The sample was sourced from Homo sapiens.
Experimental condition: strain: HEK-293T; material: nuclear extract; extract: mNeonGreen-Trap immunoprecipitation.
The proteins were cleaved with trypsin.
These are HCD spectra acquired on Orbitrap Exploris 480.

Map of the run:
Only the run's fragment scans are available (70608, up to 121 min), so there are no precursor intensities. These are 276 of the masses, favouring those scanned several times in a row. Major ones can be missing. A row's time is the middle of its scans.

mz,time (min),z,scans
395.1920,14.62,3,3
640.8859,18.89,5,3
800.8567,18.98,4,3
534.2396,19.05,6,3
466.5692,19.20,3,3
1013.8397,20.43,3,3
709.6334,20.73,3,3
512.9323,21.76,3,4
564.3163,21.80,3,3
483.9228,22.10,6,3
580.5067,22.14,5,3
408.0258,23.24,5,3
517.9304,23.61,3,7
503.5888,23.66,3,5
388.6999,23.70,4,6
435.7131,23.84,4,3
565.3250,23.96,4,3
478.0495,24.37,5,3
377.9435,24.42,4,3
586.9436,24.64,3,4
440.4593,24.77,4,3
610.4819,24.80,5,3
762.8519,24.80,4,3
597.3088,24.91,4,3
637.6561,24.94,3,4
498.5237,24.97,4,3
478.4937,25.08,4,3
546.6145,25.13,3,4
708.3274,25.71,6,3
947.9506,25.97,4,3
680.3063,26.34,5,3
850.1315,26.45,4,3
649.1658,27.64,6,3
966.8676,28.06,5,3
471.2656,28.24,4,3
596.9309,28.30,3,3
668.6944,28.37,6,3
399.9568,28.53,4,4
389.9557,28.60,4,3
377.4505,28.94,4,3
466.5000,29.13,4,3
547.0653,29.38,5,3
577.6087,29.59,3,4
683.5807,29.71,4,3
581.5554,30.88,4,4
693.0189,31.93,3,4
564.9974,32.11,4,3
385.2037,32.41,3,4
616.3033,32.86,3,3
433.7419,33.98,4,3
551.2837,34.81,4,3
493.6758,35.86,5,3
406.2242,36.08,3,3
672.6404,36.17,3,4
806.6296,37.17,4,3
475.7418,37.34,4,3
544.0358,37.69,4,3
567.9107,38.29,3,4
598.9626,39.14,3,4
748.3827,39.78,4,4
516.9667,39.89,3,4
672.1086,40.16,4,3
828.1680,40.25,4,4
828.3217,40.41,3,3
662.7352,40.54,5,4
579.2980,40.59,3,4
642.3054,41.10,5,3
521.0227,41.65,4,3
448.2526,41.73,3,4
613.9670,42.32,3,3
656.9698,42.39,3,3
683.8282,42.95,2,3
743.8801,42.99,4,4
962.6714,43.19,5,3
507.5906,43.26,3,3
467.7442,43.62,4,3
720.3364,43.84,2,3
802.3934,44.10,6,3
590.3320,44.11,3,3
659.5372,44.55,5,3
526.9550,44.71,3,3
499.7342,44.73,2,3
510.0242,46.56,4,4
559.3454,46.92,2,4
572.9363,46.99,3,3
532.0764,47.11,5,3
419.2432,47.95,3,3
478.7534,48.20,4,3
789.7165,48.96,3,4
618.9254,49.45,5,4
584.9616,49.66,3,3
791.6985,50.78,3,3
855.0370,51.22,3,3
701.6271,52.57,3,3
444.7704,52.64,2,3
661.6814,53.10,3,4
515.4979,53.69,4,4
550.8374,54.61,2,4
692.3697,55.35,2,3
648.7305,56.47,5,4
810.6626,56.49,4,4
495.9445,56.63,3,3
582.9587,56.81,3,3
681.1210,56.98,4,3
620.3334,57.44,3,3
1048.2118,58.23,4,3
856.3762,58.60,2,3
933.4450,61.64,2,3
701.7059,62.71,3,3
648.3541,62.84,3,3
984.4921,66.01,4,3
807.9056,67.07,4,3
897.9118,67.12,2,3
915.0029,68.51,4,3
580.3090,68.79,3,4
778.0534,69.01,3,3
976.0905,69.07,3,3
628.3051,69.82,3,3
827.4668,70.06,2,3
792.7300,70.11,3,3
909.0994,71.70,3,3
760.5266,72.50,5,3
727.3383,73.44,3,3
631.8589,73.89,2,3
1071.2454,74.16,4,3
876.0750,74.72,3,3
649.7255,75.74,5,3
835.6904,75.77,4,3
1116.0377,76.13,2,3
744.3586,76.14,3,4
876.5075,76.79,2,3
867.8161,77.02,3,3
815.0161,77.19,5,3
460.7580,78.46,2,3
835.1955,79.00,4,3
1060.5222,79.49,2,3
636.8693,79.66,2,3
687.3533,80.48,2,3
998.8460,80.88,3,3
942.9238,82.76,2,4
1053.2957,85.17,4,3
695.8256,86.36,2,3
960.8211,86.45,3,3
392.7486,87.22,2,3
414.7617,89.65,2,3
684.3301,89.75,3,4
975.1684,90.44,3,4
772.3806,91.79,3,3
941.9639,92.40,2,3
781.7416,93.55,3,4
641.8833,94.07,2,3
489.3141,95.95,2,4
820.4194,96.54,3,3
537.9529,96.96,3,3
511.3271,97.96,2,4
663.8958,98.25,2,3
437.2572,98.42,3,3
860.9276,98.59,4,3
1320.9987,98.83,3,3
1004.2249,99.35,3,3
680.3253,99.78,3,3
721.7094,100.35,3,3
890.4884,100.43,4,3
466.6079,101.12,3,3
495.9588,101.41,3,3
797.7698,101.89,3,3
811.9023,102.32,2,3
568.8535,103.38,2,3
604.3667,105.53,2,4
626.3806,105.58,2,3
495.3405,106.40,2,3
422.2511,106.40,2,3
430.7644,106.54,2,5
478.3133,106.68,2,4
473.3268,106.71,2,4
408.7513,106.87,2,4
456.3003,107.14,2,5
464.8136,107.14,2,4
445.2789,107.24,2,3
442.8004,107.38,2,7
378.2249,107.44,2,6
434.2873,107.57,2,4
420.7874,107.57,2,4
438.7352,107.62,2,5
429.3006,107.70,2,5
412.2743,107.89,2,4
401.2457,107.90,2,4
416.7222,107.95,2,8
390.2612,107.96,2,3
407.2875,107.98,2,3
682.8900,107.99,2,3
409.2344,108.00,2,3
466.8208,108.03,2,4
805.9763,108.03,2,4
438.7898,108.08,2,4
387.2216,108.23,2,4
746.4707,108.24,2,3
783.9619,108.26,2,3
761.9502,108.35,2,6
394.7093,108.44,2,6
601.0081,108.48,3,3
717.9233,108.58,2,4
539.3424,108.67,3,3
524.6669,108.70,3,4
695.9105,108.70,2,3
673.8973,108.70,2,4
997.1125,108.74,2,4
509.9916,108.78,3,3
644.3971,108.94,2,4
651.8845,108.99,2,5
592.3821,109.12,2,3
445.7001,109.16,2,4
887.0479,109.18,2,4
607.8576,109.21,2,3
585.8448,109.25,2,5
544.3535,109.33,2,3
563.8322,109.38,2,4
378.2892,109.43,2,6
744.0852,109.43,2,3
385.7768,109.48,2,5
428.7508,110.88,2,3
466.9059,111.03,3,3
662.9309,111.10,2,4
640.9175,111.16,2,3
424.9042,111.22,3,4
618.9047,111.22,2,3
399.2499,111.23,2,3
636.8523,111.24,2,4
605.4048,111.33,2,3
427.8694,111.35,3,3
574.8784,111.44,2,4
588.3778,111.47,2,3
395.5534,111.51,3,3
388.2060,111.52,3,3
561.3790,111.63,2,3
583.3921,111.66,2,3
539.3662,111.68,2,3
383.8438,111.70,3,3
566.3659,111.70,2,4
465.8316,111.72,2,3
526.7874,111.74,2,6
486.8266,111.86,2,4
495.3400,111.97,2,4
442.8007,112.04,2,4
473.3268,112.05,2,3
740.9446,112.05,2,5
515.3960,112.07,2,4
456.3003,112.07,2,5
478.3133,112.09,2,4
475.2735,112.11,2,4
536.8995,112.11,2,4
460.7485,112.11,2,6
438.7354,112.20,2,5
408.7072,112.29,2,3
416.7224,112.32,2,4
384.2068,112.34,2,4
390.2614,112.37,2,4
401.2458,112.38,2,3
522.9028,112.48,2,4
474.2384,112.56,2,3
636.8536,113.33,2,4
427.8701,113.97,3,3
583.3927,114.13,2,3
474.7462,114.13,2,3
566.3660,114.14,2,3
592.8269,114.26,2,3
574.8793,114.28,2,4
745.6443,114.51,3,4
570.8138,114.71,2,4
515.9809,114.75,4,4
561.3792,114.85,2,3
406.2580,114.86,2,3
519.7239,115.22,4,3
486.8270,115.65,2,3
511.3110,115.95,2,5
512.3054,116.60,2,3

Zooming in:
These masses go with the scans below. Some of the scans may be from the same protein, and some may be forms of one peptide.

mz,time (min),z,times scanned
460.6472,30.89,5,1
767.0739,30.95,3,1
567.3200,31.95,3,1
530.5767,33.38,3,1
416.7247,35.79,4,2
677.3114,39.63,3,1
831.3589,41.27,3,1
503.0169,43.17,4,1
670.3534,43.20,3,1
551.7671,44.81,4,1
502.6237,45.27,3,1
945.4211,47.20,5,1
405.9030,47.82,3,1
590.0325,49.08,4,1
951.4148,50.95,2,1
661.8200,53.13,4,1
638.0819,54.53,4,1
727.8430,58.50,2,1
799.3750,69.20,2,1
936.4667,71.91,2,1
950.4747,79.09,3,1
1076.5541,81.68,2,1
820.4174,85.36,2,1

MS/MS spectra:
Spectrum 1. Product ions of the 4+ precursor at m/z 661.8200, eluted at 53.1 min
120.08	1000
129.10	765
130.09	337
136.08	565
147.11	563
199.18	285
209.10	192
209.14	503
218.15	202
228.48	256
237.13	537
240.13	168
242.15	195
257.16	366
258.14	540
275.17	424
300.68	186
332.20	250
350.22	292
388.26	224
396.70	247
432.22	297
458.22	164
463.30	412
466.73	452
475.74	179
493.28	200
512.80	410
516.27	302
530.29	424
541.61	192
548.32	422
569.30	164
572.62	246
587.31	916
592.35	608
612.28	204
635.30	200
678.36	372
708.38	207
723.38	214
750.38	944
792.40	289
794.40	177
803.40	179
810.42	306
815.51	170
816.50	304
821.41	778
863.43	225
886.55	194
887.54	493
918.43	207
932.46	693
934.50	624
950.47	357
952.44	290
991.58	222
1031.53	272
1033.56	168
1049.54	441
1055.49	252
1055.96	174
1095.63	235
Peak identities: 120.08 Imm-F | 129.10 y1-H2O+ | 130.09 y1-NH3+ | 147.11 y1+ | 209.14 a2+ | 237.13 b2+ | 257.16 y2-H2O+ | 258.14 y2-NH3+ | 275.17 y2+ | 300.68 b5++ | 350.22 b3+ | 388.26 y3+ | 463.30 b4+ | 592.35 y5+ | 708.38 b12++ | 794.40 b14-H2O++ | 803.40 b14++
Potential peptides:
1. HVLIHTGERPFQCSQCS[-18.0106]M[+15.9949]GFIQK (50%)
2. HVLIHTGERPFQCS[-18.0106]QCSM[+15.9949]GFIQK (35%)

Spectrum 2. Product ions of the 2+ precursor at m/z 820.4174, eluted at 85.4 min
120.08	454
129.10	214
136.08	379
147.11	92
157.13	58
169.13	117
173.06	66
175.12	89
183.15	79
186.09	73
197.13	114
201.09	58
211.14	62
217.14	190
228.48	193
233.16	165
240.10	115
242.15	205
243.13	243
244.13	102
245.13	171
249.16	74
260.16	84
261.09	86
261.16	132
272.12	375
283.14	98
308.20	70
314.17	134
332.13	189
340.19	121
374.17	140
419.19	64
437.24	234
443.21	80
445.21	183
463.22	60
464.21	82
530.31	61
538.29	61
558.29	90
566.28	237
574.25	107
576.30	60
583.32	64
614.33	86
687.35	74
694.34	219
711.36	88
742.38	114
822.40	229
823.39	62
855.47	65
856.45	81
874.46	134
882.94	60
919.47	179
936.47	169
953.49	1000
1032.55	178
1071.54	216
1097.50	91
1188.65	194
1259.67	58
Peak identities: 217.14 a2+ | 242.15 y2-H2O+ | 243.13 y2-NH3+ | 245.13 b2+ | 260.16 y2+ | 308.20 internal-PPL | 314.17 internal-EAL | 332.13 internal-MEA | 340.19 internal-LEP | 374.17 b3+ | 437.24 internal-LEPP | 443.21 internal-EALE | 445.21 b4+ | 558.29 b5+ | 566.28 internal-PPLEE | 694.34 internal-PPLEEQ | 936.47 y8-NH3+ | 953.49 y8+
Potential peptides:
1. LMEALEPPLEEQQI (99%)
Probably mixed in: DGVFLYFEDNAGVIVNNKGEMK, 3+, precursor 820.40. Ions: 147.11 y1+ | 173.06 b2+ | 272.12 b3+ | 919.47 y8+ | 1032.55 y9+ | 1188.65 y11+ | 1259.67 y12+

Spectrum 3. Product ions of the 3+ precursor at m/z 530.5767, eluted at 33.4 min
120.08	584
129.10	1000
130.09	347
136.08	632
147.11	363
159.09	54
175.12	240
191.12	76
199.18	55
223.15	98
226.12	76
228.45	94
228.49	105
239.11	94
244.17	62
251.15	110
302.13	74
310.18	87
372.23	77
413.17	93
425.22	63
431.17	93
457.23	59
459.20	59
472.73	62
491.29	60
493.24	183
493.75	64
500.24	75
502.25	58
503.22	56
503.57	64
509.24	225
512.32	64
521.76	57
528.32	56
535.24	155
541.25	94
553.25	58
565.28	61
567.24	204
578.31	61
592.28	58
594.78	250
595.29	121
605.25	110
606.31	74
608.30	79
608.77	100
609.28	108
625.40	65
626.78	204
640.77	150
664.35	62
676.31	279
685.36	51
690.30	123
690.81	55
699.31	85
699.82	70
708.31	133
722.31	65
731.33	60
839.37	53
Peak identities: 120.08 Imm-F | 129.10 y1-H2O+ | 130.09 y1-NH3+ | 136.08 Imm-Y | 147.11 y1+ | 159.09 Imm-W | 310.18 y2+ | 493.24 y7++ | 503.22 b7++ | 509.24 precursor-CH4SO+++ | 541.25 b4-CH4SO+ | 567.24 b8++ | 605.25 b4+ | 640.77 b9++ | 722.31 b10++
Potential peptides:
1. M[+15.9949]WRDDREQFYK (95%)

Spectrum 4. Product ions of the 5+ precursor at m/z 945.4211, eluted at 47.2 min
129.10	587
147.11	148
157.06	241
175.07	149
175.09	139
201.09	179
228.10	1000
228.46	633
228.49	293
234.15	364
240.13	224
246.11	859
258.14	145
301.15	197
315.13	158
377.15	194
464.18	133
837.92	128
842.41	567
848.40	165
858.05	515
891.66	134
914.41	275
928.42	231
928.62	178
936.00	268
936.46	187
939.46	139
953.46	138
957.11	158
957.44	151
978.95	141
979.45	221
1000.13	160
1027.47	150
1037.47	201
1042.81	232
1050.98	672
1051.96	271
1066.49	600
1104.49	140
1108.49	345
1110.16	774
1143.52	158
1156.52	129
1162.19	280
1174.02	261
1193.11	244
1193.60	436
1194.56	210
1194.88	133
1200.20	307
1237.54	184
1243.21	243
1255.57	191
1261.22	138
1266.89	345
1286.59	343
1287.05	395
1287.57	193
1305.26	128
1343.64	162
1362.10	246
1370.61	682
Peak identities: -
Potential peptides: unassigned

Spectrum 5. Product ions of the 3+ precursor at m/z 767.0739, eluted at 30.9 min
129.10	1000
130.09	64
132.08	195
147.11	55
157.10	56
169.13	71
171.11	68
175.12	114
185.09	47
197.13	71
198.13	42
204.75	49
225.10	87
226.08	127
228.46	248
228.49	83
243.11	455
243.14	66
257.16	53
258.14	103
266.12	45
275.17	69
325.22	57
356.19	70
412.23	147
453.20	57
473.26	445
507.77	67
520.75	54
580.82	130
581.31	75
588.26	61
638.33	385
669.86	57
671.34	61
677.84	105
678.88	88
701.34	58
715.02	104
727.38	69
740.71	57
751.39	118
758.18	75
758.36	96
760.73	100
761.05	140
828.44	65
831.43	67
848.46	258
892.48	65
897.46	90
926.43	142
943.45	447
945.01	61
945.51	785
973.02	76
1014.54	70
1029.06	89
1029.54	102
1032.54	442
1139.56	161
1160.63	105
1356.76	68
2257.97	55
Peak identities: 129.10 y1-H2O+ | 130.09 y1-NH3+ | 147.11 y1+ | 157.10 internal-SP-CO | 169.13 internal-PV-CO | 185.09 internal-SP | 197.13 internal-PV | 225.10 b2-H2O+ | 226.08 b2-NH3+ | 243.11 b2+ | 257.16 y2-H2O+ | 258.14 y2-NH3+ | 266.12 internal-HQ | 275.17 y2+ | 325.22 internal-PVK | 356.19 b3+ | 412.23 y3+ | 453.20 b4-NH3+ | 473.26 y8++ | 507.77 y9-H2O++ | 520.75 b9++ | 580.82 y10++ | 581.31 b5-NH3+ | 638.33 y5+ | 671.34 internal-PPLPEH | 677.84 b12++ | 678.88 y12++ | 727.38 b6+ | 831.43 y7-NH3+ | 848.46 y7+ | 926.43 b8-NH3+ | 943.45 b8+ | 945.51 y8+ | 1014.54 y9-H2O+ | 1029.06 y18++ | 1032.54 y9+ | 1139.56 b10+ | 1160.63 y10+ | 1356.76 y12+
Potential peptides:
1. NQLNKETDPVKSPPLPEHQK (99%)

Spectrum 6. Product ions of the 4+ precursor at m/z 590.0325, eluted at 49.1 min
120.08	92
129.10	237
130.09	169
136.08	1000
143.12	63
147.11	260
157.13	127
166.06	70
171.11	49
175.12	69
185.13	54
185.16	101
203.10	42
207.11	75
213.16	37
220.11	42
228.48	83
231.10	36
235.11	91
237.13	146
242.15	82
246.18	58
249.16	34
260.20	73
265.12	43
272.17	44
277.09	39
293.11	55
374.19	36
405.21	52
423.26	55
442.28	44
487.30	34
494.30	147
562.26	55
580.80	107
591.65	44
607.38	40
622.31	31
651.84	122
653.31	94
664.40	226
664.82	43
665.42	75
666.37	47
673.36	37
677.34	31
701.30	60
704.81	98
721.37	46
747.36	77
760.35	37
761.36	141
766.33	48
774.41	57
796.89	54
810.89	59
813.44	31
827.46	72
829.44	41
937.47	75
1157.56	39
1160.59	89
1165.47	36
Peak identities: 129.10 y1-H2O+ | 130.09 y1-NH3+ | 136.08 Imm-Y | 143.12 internal-GL-CO | 147.11 y1+ | 157.13 internal-LA-CO | 171.11 internal-GL | 185.13 internal-LA | 207.11 internal-AY-CO | 235.11 internal-AY | 237.13 b2+ | 242.15 internal-GLA | 260.20 y2+ | 265.12 internal-YE-CO | 293.11 internal-YE | 374.19 b3+ | 405.21 internal-YGLA | 423.26 y3+ | 494.30 y4+ | 562.26 b9++ | 607.38 y5+ | 664.40 y6+ | 701.30 b11++ | 827.46 y7+
Potential peptides:
1. VHHEEKAYEYDEYGLAYIK (99%)

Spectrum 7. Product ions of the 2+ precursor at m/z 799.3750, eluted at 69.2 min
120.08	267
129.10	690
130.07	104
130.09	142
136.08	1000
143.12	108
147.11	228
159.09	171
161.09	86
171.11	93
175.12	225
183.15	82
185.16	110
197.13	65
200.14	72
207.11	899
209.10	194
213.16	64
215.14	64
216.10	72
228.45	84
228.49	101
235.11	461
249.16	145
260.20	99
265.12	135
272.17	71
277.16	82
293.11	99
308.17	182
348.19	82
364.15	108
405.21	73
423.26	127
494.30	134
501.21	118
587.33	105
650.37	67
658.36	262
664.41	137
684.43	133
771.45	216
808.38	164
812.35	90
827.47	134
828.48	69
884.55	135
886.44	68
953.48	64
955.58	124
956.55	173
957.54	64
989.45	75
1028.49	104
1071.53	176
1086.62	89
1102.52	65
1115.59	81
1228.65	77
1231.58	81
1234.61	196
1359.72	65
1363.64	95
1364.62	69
Relative to scan 6, the neutral mass is about 759.37 Da lighter. Shared peaks include that scan's y1+, y2+, y3+, y4+, y6+ and y7+.
Peak identities: 129.10 y1-H2O+ | 130.09 y1-NH3+ | 136.08 Imm-Y | 147.11 y1+ | 207.11 a2+ | 235.11 b2+ | 260.20 y2+ | 348.19 internal-LAY | 364.15 b3+ | 405.21 internal-YGLA | 423.26 y3+ | 494.30 y4+ | 664.41 y6+ | 827.47 y7+ | 1071.53 y9+ | 1234.61 y10+ | 1363.64 y11+
Potential peptides:
1. AYEYDEYGLAYIK (99%)

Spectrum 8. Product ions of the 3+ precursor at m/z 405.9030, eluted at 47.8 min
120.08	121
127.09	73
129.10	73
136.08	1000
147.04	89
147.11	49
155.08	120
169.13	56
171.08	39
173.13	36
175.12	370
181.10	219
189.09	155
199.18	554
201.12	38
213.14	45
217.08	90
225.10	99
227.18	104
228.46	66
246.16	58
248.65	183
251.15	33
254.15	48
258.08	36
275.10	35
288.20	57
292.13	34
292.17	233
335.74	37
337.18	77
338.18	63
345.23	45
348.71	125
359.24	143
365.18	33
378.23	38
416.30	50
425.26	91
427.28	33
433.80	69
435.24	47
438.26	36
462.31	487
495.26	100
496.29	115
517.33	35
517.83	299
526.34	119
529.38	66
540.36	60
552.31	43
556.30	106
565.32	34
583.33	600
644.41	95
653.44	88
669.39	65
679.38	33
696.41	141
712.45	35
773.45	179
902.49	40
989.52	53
Peak identities: 129.10 y1-H2O+ | 147.11 y1+ | 199.18 a2+ | 227.18 b2+ | 378.23 y6-H2O++ | 416.30 y3+ | 495.26 y8++ | 529.38 y4+ | 644.41 y5+ | 773.45 y6+ | 902.49 y7+ | 989.52 y8+
Potential peptides:
1. LISEEDLLRK (99%)

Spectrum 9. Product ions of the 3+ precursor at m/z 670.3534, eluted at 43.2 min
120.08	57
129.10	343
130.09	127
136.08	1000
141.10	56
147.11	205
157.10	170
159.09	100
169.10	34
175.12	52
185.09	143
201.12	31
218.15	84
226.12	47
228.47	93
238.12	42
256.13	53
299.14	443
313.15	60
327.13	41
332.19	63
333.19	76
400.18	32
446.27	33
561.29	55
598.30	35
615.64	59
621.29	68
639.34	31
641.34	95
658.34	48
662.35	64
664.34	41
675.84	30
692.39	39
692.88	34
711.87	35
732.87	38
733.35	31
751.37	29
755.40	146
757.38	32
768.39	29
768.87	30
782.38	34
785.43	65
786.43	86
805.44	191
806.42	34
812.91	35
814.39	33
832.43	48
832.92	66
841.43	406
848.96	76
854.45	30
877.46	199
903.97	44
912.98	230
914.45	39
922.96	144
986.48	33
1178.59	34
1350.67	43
Peak identities: 129.10 y1-H2O+ | 130.09 y1-NH3+ | 147.11 y1+ | 157.10 a2+ | 159.09 Imm-W | 185.09 b2+ | 226.12 internal-PAG | 238.12 b3-H2O+ | 256.13 b3+ | 313.15 b4+ | 333.19 y2+ | 400.18 b5+ | 446.27 y3+ | 641.34 y18+++ | 658.34 y5+ | 692.39 y12++ | 782.38 b16++ | 805.44 y14++ | 848.96 y15++ | 877.46 y16++ | 903.97 y17-H2O++ | 912.98 y17++ | 922.96 b18-H2O++ | 986.48 y9+
Potential peptides:
1. SPAGSPELRKPSGSPDLWK (99%)

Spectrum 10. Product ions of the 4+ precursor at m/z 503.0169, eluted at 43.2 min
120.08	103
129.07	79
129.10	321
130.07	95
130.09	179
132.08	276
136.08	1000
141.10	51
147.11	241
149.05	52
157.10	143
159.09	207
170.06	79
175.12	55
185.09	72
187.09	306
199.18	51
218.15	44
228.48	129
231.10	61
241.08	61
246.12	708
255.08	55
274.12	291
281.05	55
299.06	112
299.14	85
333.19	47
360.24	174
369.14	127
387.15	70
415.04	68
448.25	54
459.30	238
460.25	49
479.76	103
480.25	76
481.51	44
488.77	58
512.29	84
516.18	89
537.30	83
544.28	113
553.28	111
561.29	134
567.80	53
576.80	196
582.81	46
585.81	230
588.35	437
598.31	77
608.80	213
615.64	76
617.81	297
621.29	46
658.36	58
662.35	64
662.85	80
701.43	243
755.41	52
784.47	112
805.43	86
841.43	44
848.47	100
The same neutral mass as scan 9, at another charge and at about the same time. The peaks in common include that scan's b2+, y1+, y2+, y5+ and y14++.
Peak identities: 129.10 y1-H2O+ | 130.09 y1-NH3+ | 147.11 y1+ | 157.10 a2+ | 159.09 Imm-W | 185.09 b2+ | 333.19 y2+ | 512.29 b10++ | 537.30 y14+++ | 544.28 y4-NH3+ | 658.36 y5+ | 805.43 y14++
Potential peptides:
1. SPAGSPELRKPSGSPDLWK (90%)
Probably mixed in: SWEEQM[+15.9949]IEVGRK, 3+, precursor 503.24. Ions: 274.12 b2+ | 360.24 y3+ | 459.30 y4+ | 588.35 y5+ | 701.43 y6+ | 848.47 y7+

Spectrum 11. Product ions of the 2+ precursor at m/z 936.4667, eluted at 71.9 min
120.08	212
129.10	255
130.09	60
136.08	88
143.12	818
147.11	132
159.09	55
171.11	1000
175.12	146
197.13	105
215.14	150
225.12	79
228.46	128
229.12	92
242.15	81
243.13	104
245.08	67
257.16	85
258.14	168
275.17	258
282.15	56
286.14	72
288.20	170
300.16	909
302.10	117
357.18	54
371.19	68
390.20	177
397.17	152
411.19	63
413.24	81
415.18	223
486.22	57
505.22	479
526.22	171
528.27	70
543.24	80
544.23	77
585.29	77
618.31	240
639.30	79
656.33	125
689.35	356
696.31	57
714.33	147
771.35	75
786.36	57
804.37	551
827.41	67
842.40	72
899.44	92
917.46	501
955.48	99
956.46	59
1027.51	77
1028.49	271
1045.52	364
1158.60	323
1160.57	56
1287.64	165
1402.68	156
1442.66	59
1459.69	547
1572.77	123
Peak identities: 129.10 y1-H2O+ | 130.09 y1-NH3+ | 143.12 a2+ | 147.11 y1+ | 171.11 b2+ | 215.14 internal-EL-CO | 225.12 internal-EL-H2O | 229.12 internal-VE | 242.15 internal-LQ | 243.13 internal-EL | 245.08 internal-DE | 257.16 y2-H2O+ | 258.14 y2-NH3+ | 275.17 y2+ | 282.15 b3-H2O+ | 286.14 internal-LGD | 300.16 b3+ | 302.10 internal-GDE | 357.18 internal-QID | 371.19 internal-ELQ | 390.20 y3+ | 413.24 b4+ | 415.18 internal-ELGD | 486.22 internal-DELQ | 505.22 y4+ | 585.29 b6+ | 618.31 y5+ | 689.35 y6+ | 696.31 b7-H2O+ | 714.33 b7+ | 786.36 y7-H2O+ | 804.37 y7+ | 827.41 b8+ | 917.46 y8+ | 955.48 b9+ | 1027.51 y9-H2O+ | 1028.49 y9-NH3+ | 1045.52 y9+ | 1158.60 y10+ | 1287.64 y11+ | 1402.68 y12+ | 1442.66 y13-NH3+ | 1459.69 y13+ | 1572.77 y14+
Potential peptides:
1. AVELGDELQIDAIDDQK (99%)

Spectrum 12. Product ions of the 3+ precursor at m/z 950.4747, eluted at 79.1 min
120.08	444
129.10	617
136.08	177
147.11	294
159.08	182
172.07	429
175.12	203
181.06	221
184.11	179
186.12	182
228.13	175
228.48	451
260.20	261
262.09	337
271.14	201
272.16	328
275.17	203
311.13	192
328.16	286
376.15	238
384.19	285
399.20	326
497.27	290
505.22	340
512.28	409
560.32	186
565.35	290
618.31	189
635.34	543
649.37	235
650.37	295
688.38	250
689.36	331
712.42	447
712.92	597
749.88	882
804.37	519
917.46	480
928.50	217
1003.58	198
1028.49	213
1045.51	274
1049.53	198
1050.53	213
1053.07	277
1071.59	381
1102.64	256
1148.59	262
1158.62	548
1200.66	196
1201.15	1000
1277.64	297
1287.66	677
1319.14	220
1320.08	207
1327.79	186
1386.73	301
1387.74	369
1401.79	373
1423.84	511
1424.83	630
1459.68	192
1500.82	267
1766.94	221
Relative to scan 11, this peptide measures about 977.48 Da heavier. Shared peaks include that scan's y5+, y6+, y7+, y8+, y9+, y10+, y11+ and y13+. Shifted by that mass: scan 11's b2+ to 1148.59 (b11+ here), b3+ to 1277.64 (b12+ here).
Peak identities: 120.08 Imm-F | 129.10 y1-H2O+ | 147.11 y1+ | 159.08 b2+ | 272.16 b3+ | 275.17 y2+ | 505.22 y4+ | 618.31 y5+ | 689.36 y6+ | 804.37 y7+ | 917.46 y8+ | 1028.49 y9-NH3+ | 1045.51 y9+ | 1049.53 b10+ | 1050.53 b10+ isotope | 1148.59 b11+ | 1158.62 y10+ | 1277.64 b12+ | 1287.66 y11+ | 1459.68 y13+
Potential peptides:
1. SALFSESQKAVELGDELQIDAIDDQK (99%)

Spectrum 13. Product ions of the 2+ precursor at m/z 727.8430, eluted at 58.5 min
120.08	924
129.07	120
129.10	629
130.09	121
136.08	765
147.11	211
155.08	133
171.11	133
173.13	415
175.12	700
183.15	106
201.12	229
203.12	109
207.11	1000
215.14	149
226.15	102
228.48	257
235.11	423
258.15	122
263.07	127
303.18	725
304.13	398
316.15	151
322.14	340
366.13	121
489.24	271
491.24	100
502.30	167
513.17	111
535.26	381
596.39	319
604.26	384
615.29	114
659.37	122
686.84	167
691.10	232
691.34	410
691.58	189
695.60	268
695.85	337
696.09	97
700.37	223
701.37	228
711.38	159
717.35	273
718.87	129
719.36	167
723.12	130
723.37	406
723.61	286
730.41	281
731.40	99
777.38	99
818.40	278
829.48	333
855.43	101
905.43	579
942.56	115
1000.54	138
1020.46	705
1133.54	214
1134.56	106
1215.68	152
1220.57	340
Peak identities: 120.08 Imm-F | 173.13 internal-SL-CO | 175.12 y1+ | 201.12 internal-SL | 207.11 a2+ | 215.14 internal-TI | 235.11 b2+ | 303.18 y2+ | 304.13 b3-H2O+ | 316.15 internal-SLD | 322.14 b3+ | 489.24 y4+ | 604.26 y5+ | 717.35 y6+ | 818.40 y7+ | 905.43 y8+ | 1020.46 y9+ | 1133.54 y10+ | 1220.57 y11+
Potential peptides:
1. SFSLDSTIDADQR (99%)

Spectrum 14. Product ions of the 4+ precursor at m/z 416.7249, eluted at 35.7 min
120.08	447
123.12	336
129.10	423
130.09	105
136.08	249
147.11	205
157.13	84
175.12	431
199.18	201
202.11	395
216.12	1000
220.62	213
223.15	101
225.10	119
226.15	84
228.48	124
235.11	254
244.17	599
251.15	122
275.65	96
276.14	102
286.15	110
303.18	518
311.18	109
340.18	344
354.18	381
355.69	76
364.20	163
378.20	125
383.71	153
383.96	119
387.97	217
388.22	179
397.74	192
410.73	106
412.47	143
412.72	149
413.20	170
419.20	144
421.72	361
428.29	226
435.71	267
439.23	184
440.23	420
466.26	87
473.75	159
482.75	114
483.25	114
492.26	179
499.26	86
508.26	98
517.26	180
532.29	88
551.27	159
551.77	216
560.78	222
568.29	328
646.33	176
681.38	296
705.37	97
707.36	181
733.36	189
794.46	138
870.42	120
Peak identities: 120.08 Imm-F | 175.12 y1+ | 220.62 y3++ | 223.15 internal-HL-CO | 225.10 internal-SH | 235.11 a2+ | 251.15 internal-HL | 276.14 y4-NH3++ | 286.15 y2-NH3+ | 303.18 y2+ | 311.18 y7+++ | 340.18 y8+++ | 378.20 y9+++ | 387.97 y12++++ | 388.22 y12++++ isotope | 397.74 y6++ | 412.47 precursor-NH3++++ | 412.72 precursor-NH3++++ isotope | 419.20 b3+ | 435.71 b7++ | 440.23 y3+ | 466.26 y7++ | 483.25 b8-H2O++ | 492.26 b8++ | 532.29 b4+ | 551.27 y4-NH3+ | 568.29 y4+ | 646.33 b5+ | 681.38 y5+ | 705.37 a6+ | 733.36 b6+ | 794.46 y6+ | 870.42 b7+
Potential peptides:
1. DFRLNSHLIQHQR (99%)

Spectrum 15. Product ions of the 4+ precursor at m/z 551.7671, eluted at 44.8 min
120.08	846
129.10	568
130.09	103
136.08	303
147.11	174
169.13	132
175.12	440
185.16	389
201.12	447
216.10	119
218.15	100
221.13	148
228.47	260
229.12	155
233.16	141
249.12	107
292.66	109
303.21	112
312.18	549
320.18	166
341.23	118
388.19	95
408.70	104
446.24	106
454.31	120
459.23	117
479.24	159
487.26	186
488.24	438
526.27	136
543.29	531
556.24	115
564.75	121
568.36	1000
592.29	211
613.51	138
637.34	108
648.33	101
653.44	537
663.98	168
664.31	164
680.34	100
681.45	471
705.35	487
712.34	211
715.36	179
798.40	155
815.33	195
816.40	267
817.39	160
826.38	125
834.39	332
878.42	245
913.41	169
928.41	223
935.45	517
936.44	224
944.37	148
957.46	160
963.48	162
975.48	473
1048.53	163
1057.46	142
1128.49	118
Peak identities: 120.08 Imm-F | 175.12 y1+ | 292.66 b6++ | 312.18 y2+ | 388.19 b4+ | 408.70 b8++ | 487.26 b5+ | 526.27 y4+ | 556.24 y10-NH3++ | 564.75 y10++ | 712.34 y6+ | 715.36 b7+ | 798.40 b8-H2O+ | 816.40 b8+ | 826.38 y7+ | 913.41 y8+ | 963.48 b9+ | 1128.49 y10+
Potential peptides:
1. SGSRVPMTFITNSNGEVDHR (99%)
Probably mixed in: RALLNLPGTQTSGEAK, 3+, precursor 552.64. Ions: 147.11 y1+ | 218.15 y2+ | 341.23 b3+ | 454.31 b4+ | 568.36 b5+ | 592.29 y6+ | 878.42 y9+ | 975.48 y10+

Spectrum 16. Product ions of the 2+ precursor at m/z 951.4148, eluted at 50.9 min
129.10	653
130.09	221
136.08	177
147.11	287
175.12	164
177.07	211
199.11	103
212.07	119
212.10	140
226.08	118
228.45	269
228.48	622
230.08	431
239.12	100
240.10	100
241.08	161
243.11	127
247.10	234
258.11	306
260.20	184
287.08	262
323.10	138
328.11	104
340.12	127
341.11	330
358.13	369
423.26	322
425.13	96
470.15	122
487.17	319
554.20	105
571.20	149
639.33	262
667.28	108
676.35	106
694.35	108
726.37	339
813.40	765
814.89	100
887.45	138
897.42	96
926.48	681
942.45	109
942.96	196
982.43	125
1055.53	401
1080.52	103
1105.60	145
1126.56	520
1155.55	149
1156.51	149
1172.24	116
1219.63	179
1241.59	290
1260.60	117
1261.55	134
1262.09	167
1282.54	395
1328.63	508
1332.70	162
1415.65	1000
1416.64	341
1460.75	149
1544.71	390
Peak identities: 129.10 y1-H2O+ | 130.09 y1-NH3+ | 136.08 Imm-Y | 147.11 y1+ | 212.07 b2-H2O+ | 230.08 b2+ | 240.10 internal-QE-H2O | 243.11 internal-NQ | 258.11 internal-QE | 260.20 y2+ | 340.12 b3-H2O+ | 341.11 b3-NH3+ | 358.13 b3+ | 423.26 y3+ | 470.15 b4-NH3+ | 487.17 b4+ | 639.33 y5+ | 726.37 y6+ | 813.40 y7+ | 926.48 y8+ | 1055.53 y9+ | 1126.56 y10+ | 1241.59 y11+ | 1328.63 y12+ | 1415.65 y13+ | 1544.71 y14+
Potential peptides:
1. DNQESSDAELSSSEYIK (99%)

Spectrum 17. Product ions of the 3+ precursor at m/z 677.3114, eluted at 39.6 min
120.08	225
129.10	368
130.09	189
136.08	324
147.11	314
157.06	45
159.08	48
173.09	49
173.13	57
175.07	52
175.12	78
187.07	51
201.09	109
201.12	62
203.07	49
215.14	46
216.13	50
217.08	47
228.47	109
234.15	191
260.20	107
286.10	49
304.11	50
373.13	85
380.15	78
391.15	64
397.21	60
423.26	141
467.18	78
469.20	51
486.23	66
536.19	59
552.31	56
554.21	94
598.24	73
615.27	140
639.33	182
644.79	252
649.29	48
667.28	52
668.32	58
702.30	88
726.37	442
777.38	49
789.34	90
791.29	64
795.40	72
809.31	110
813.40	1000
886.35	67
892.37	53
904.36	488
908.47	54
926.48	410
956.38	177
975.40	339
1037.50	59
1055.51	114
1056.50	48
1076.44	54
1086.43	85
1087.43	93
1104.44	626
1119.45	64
Against scan 16, this peptide measures about 128.10 Da heavier. Shared peaks include scan 16's y1+, y2+, y3+, y5+, y6+, y7+ and y8+. Shifted by that mass: scan 16's b3+ to 486.23 (b4+ here), b4+ to 615.27 (b5+ here).
Peak identities: 129.10 y1-H2O+ | 130.09 y1-NH3+ | 136.08 Imm-Y | 147.11 y1+ | 157.06 internal-SS-H2O | 159.08 internal-DA-CO | 173.09 internal-AE-CO | 173.13 internal-LS-CO | 175.07 internal-SS | 187.07 internal-DA | 201.09 internal-AE | 201.12 internal-LS | 203.07 internal-SD | 216.13 a2+ | 217.08 internal-ES | 260.20 y2+ | 286.10 internal-ESS-H2O | 304.11 internal-ESS | 380.15 internal-SEY | 391.15 internal-SSSE | 423.26 y3+ | 467.18 internal-SSEY | 469.20 b4-NH3+ | 486.23 b4+ | 552.31 y4+ | 598.24 b5-NH3+ | 615.27 b5+ | 639.33 y5+ | 702.30 b6+ | 726.37 y6+ | 789.34 b7+ | 813.40 y7+ | 886.35 b8-H2O+ | 904.36 b8+ | 908.47 y8-H2O+ | 926.48 y8+ | 975.40 b9+ | 1086.43 b10-H2O+ | 1087.43 b10-H2O+ isotope | 1104.44 b10+
Potential peptides:
1. KDNQESSDAELSSSEYIK (99%)

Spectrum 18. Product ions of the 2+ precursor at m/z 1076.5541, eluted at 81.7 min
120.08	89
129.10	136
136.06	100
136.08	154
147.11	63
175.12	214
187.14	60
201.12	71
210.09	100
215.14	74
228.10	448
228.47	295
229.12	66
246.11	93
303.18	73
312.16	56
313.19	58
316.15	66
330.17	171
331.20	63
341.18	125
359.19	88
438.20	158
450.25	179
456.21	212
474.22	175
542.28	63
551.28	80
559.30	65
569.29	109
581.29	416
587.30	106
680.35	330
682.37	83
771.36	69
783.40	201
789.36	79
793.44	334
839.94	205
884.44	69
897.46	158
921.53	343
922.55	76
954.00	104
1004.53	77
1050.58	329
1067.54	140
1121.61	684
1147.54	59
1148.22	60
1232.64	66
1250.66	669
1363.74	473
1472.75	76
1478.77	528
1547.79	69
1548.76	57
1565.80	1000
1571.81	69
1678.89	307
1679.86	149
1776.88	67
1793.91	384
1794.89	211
Peak identities: 120.08 Imm-F | 175.12 y1+ | 187.14 internal-TL-CO | 201.12 internal-LS | 215.14 internal-TL | 228.10 b3-H2O+ | 229.12 internal-LD | 246.11 b3+ | 303.18 y2+ | 312.16 internal-TLD-H2O | 316.15 internal-DLS | 330.17 internal-TLD | 331.20 a4+ | 341.18 b4-H2O+ | 359.19 b4+ | 450.25 y3+ | 456.21 b5-H2O+ | 474.22 b5+ | 559.30 a6+ | 569.29 b6-H2O+ | 581.29 y4+ | 587.30 b6+ | 680.35 y5+ | 682.37 y11++ | 771.36 b8-H2O+ | 783.40 y13++ | 789.36 b8+ | 793.44 y6+ | 839.94 y14++ | 884.44 b9-H2O+ | 897.46 y15++ | 921.53 y7+ | 954.00 y16++ | 1004.53 y17++ | 1050.58 y8+ | 1067.54 precursor-H2O++ | 1121.61 y9+ | 1232.64 y10-H2O+ | 1250.66 y10+ | 1363.74 y11+ | 1472.75 b14+ | 1478.77 y12+ | 1547.79 y13-H2O+ | 1548.76 y13-NH3+ | 1565.80 y13+ | 1571.81 b15+ | 1678.89 y14+ | 1776.88 y15-NH3+ | 1793.91 y15+
Potential peptides:
1. GSTLDLSDLEAEKLVMFQR (99%)

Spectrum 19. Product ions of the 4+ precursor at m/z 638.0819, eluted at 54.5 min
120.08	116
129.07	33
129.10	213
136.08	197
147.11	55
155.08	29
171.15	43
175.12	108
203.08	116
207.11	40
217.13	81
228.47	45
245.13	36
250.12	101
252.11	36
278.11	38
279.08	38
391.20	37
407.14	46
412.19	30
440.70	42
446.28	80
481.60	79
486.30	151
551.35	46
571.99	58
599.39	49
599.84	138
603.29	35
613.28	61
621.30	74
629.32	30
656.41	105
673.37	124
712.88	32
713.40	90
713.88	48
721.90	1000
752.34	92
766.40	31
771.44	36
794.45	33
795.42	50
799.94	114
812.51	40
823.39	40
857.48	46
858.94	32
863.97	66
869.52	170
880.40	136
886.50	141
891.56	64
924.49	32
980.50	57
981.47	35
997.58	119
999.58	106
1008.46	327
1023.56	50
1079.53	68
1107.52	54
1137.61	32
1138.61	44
Peak identities: 120.08 Imm-F | 129.07 internal-AG | 136.08 Imm-Y | 175.12 y1+ | 203.08 internal-MA | 217.13 internal-PF-CO | 245.13 internal-PF | 412.19 b7++ | 440.70 b8++ | 481.60 y14+++ | 599.84 y12++ | 603.29 b5-H2O+ | 621.30 b5+ | 673.37 y13++ | 712.88 y14-H2O++ | 721.90 y14++ | 752.34 b6+ | 799.94 y16++ | 863.97 y18++ | 880.40 b8+ | 1008.46 b10+ | 1023.56 y10-NH3+ | 1079.53 a11+ | 1107.52 b11+
Potential peptides:
1. RAYETMAGAGVPFSANGRPLASGIR (90%)

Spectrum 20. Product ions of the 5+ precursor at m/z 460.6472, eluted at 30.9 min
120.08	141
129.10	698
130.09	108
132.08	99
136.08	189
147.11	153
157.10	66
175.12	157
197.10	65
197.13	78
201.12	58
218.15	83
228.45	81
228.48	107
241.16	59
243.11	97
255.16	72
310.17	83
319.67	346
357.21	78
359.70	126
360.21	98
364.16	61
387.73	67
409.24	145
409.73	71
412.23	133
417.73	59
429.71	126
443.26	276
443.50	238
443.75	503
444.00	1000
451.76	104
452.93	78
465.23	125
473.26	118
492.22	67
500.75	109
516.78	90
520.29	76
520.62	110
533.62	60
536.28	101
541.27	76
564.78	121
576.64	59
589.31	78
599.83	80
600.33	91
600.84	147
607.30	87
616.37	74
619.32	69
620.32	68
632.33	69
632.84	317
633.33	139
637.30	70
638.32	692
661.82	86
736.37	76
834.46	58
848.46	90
The same neutral mass as scan 5, at another charge and at about the same time. Recurring here: that scan's b2+, y1+, y3+, y5+, y7+ and y8++.
Peak identities: 129.10 y1-H2O+ | 130.09 y1-NH3+ | 147.11 y1+ | 243.11 b2+ | 319.67 y5++ | 364.16 internal-PEH | 412.23 y3+ | 452.93 y12+++ | 473.26 y8++ | 492.22 internal-PEHQ | 516.78 y9++ | 541.27 y4+ | 620.32 y5-H2O+ | 638.32 y5+ | 848.46 y7+
Potential peptides:
1. NQLNKETDPVKSPPLPEHQK (90%)

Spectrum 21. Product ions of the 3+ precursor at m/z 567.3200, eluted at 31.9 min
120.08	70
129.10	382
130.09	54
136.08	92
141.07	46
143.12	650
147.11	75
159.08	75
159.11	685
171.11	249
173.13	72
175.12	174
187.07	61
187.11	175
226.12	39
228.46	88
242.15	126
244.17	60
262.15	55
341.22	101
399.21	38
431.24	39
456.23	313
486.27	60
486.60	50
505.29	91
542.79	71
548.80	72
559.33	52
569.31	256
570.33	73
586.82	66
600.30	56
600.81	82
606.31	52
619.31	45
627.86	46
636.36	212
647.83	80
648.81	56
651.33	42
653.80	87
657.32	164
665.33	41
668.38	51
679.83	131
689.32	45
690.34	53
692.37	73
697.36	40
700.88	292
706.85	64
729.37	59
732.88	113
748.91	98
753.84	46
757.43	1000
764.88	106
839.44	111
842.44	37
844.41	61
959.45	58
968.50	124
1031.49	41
Peak identities: 159.11 a2+ | 175.12 y1+ | 187.11 b2+ | 431.24 y3+ | 505.29 y12+++ | 559.33 y4+ | 627.86 y10-NH3++ | 636.36 y10++ | 692.37 y11-NH3++ | 700.88 y11++ | 748.91 y12-NH3++ | 757.43 y12++
Potential peptides:
1. SVLEVRTENLKQQR (99%)
Probably mixed in: GIAVM[+15.9949]DKEGNVLGHSR, 3+, precursor 566.96. Ions: 171.11 b2+ | 242.15 b3+ | 262.15 y2+ | 341.22 b4+ | 399.21 y3+ | 456.23 y4+ | 569.31 y5+ | 839.44 y8+ | 968.50 y9+ | 1031.49 b10+

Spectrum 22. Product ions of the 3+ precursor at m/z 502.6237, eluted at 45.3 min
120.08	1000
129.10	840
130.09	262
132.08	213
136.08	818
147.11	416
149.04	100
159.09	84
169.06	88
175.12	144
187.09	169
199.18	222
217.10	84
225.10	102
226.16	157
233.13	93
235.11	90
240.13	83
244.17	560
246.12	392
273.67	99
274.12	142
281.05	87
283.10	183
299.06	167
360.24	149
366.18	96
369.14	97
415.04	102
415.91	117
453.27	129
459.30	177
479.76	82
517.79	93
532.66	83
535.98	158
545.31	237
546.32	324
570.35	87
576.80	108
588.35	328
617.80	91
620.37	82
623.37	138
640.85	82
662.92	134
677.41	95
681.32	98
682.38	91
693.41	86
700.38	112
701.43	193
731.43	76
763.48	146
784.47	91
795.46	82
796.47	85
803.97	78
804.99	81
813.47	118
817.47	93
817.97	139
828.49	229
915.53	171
Peak identities: 120.08 Imm-F | 129.10 y1-H2O+ | 130.09 y1-NH3+ | 147.11 y1+ | 273.67 y5++ | 546.32 y5+ | 682.38 b6-H2O+ | 700.38 b6+ | 795.46 b7-H2O+ | 796.47 b7-H2O+ isotope | 813.47 b7+
Potential peptides:
1. KLLEDTLFPSSKK (90%)
Probably mixed in: SWEEQM[+15.9949]IEVGRK, 3+, precursor 503.24. Ions: 274.12 b2+ | 360.24 y3+ | 459.30 y4+ | 588.35 y5+ | 701.43 y6+

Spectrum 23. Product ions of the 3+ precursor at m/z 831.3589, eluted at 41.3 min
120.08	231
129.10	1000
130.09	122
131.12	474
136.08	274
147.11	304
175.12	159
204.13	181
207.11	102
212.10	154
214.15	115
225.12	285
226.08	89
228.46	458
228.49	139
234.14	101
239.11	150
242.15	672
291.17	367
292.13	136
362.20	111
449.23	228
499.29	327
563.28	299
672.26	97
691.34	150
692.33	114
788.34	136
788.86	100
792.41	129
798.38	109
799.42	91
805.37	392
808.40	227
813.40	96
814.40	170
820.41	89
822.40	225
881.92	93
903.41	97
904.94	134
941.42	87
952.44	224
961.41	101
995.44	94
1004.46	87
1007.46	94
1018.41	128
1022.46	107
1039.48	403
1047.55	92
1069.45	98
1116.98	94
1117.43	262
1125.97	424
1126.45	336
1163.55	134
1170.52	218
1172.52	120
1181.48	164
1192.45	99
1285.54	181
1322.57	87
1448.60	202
Peak identities: 120.08 Imm-F | 129.10 y1-H2O+ | 130.09 y1-NH3+ | 136.08 Imm-Y | 147.11 y1+ | 204.13 y2+ | 214.15 a2+ | 225.12 y5++ | 242.15 b2+ | 291.17 y3+ | 362.20 y4+ | 449.23 y5+ | 563.28 y6+ | 691.34 y7+ | 788.34 y8-NH3+ | 788.86 y14++ | 805.37 y8+ | 952.44 y9+ | 1018.41 y18++ | 1022.46 y10-NH3+ | 1039.48 y10+ | 1116.98 y20-H2O++ | 1117.43 y20-NH3++ | 1125.97 y20++ | 1170.52 y11+ | 1181.48 y21-NH3++ | 1285.54 y12+ | 1322.57 b11+ | 1448.60 y13+
Potential peptides:
1. IQNTDDNDKYDMSFNQNSASGK (99%)

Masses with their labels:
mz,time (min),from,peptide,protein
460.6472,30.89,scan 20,NQLNKETDPVKSPPLPEHQK,CHAMP1
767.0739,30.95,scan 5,NQLNKETDPVKSPPLPEHQK,CHAMP1
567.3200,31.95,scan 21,SVLEVRTENLKQQR,STX5
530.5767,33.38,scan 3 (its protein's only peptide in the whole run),M[+15.9949]WRDDREQFYK,UBE2G2 (rests on one peptide)
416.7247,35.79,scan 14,DFRLNSHLIQHQR,ZNF655
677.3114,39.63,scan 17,KDNQESSDAELSSSEYIK,CHAMP1
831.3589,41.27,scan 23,IQNTDDNDKYDMSFNQNSASGK,ZNF655
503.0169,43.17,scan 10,SPAGSPELRKPSGSPDLWK,CHAMP1
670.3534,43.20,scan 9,SPAGSPELRKPSGSPDLWK,CHAMP1
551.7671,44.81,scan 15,SGSRVPMTFITNSNGEVDHR,ZNF281
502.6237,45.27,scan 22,KLLEDTLFPSSKK,CHAMP1
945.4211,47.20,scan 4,unknown,-
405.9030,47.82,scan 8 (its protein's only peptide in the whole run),LISEEDLLRK,MYC (rests on one peptide)
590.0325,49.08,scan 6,VHHEEKAYEYDEYGLAYIK,ZNF655
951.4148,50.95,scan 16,DNQESSDAELSSSEYIK,CHAMP1
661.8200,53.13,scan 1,HVLIHTGERPFQCSQCS[-18.0106]M[+15.9949]GFIQK (only a guess),"ZNF281, if the peptide is right"
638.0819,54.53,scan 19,RAYETMAGAGVPFSANGRPLASGIR,MTA2
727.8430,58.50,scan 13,SFSLDSTIDADQR,ZNF655
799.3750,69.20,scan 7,AYEYDEYGLAYIK,ZNF655
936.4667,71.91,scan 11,AVELGDELQIDAIDDQK,CHAMP1
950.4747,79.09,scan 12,SALFSESQKAVELGDELQIDAIDDQK,CHAMP1
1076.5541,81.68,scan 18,GSTLDLSDLEAEKLVMFQR,SCD
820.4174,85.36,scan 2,LMEALEPPLEEQQI,CHAMP1

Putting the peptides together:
- Scans 2, 5, 9, 10, 11, 12, 16, 17, 20 and 22: 8 peptides of Chromosome alignment-maintaining phosphoprotein 1 (CHAMP1, Q96JM3). These scans cover residues 97-116, 432-450, 566-591, 606-618, 621-638 and 799-812 of its 812 residues.
- Scans 6, 7, 13, 14 and 23: 5 peptides of Zinc finger protein 655 (ZNF655, Q8N720). These scans cover residues 137-149, 153-174, 351-369 and 388-400 of its 491 residues.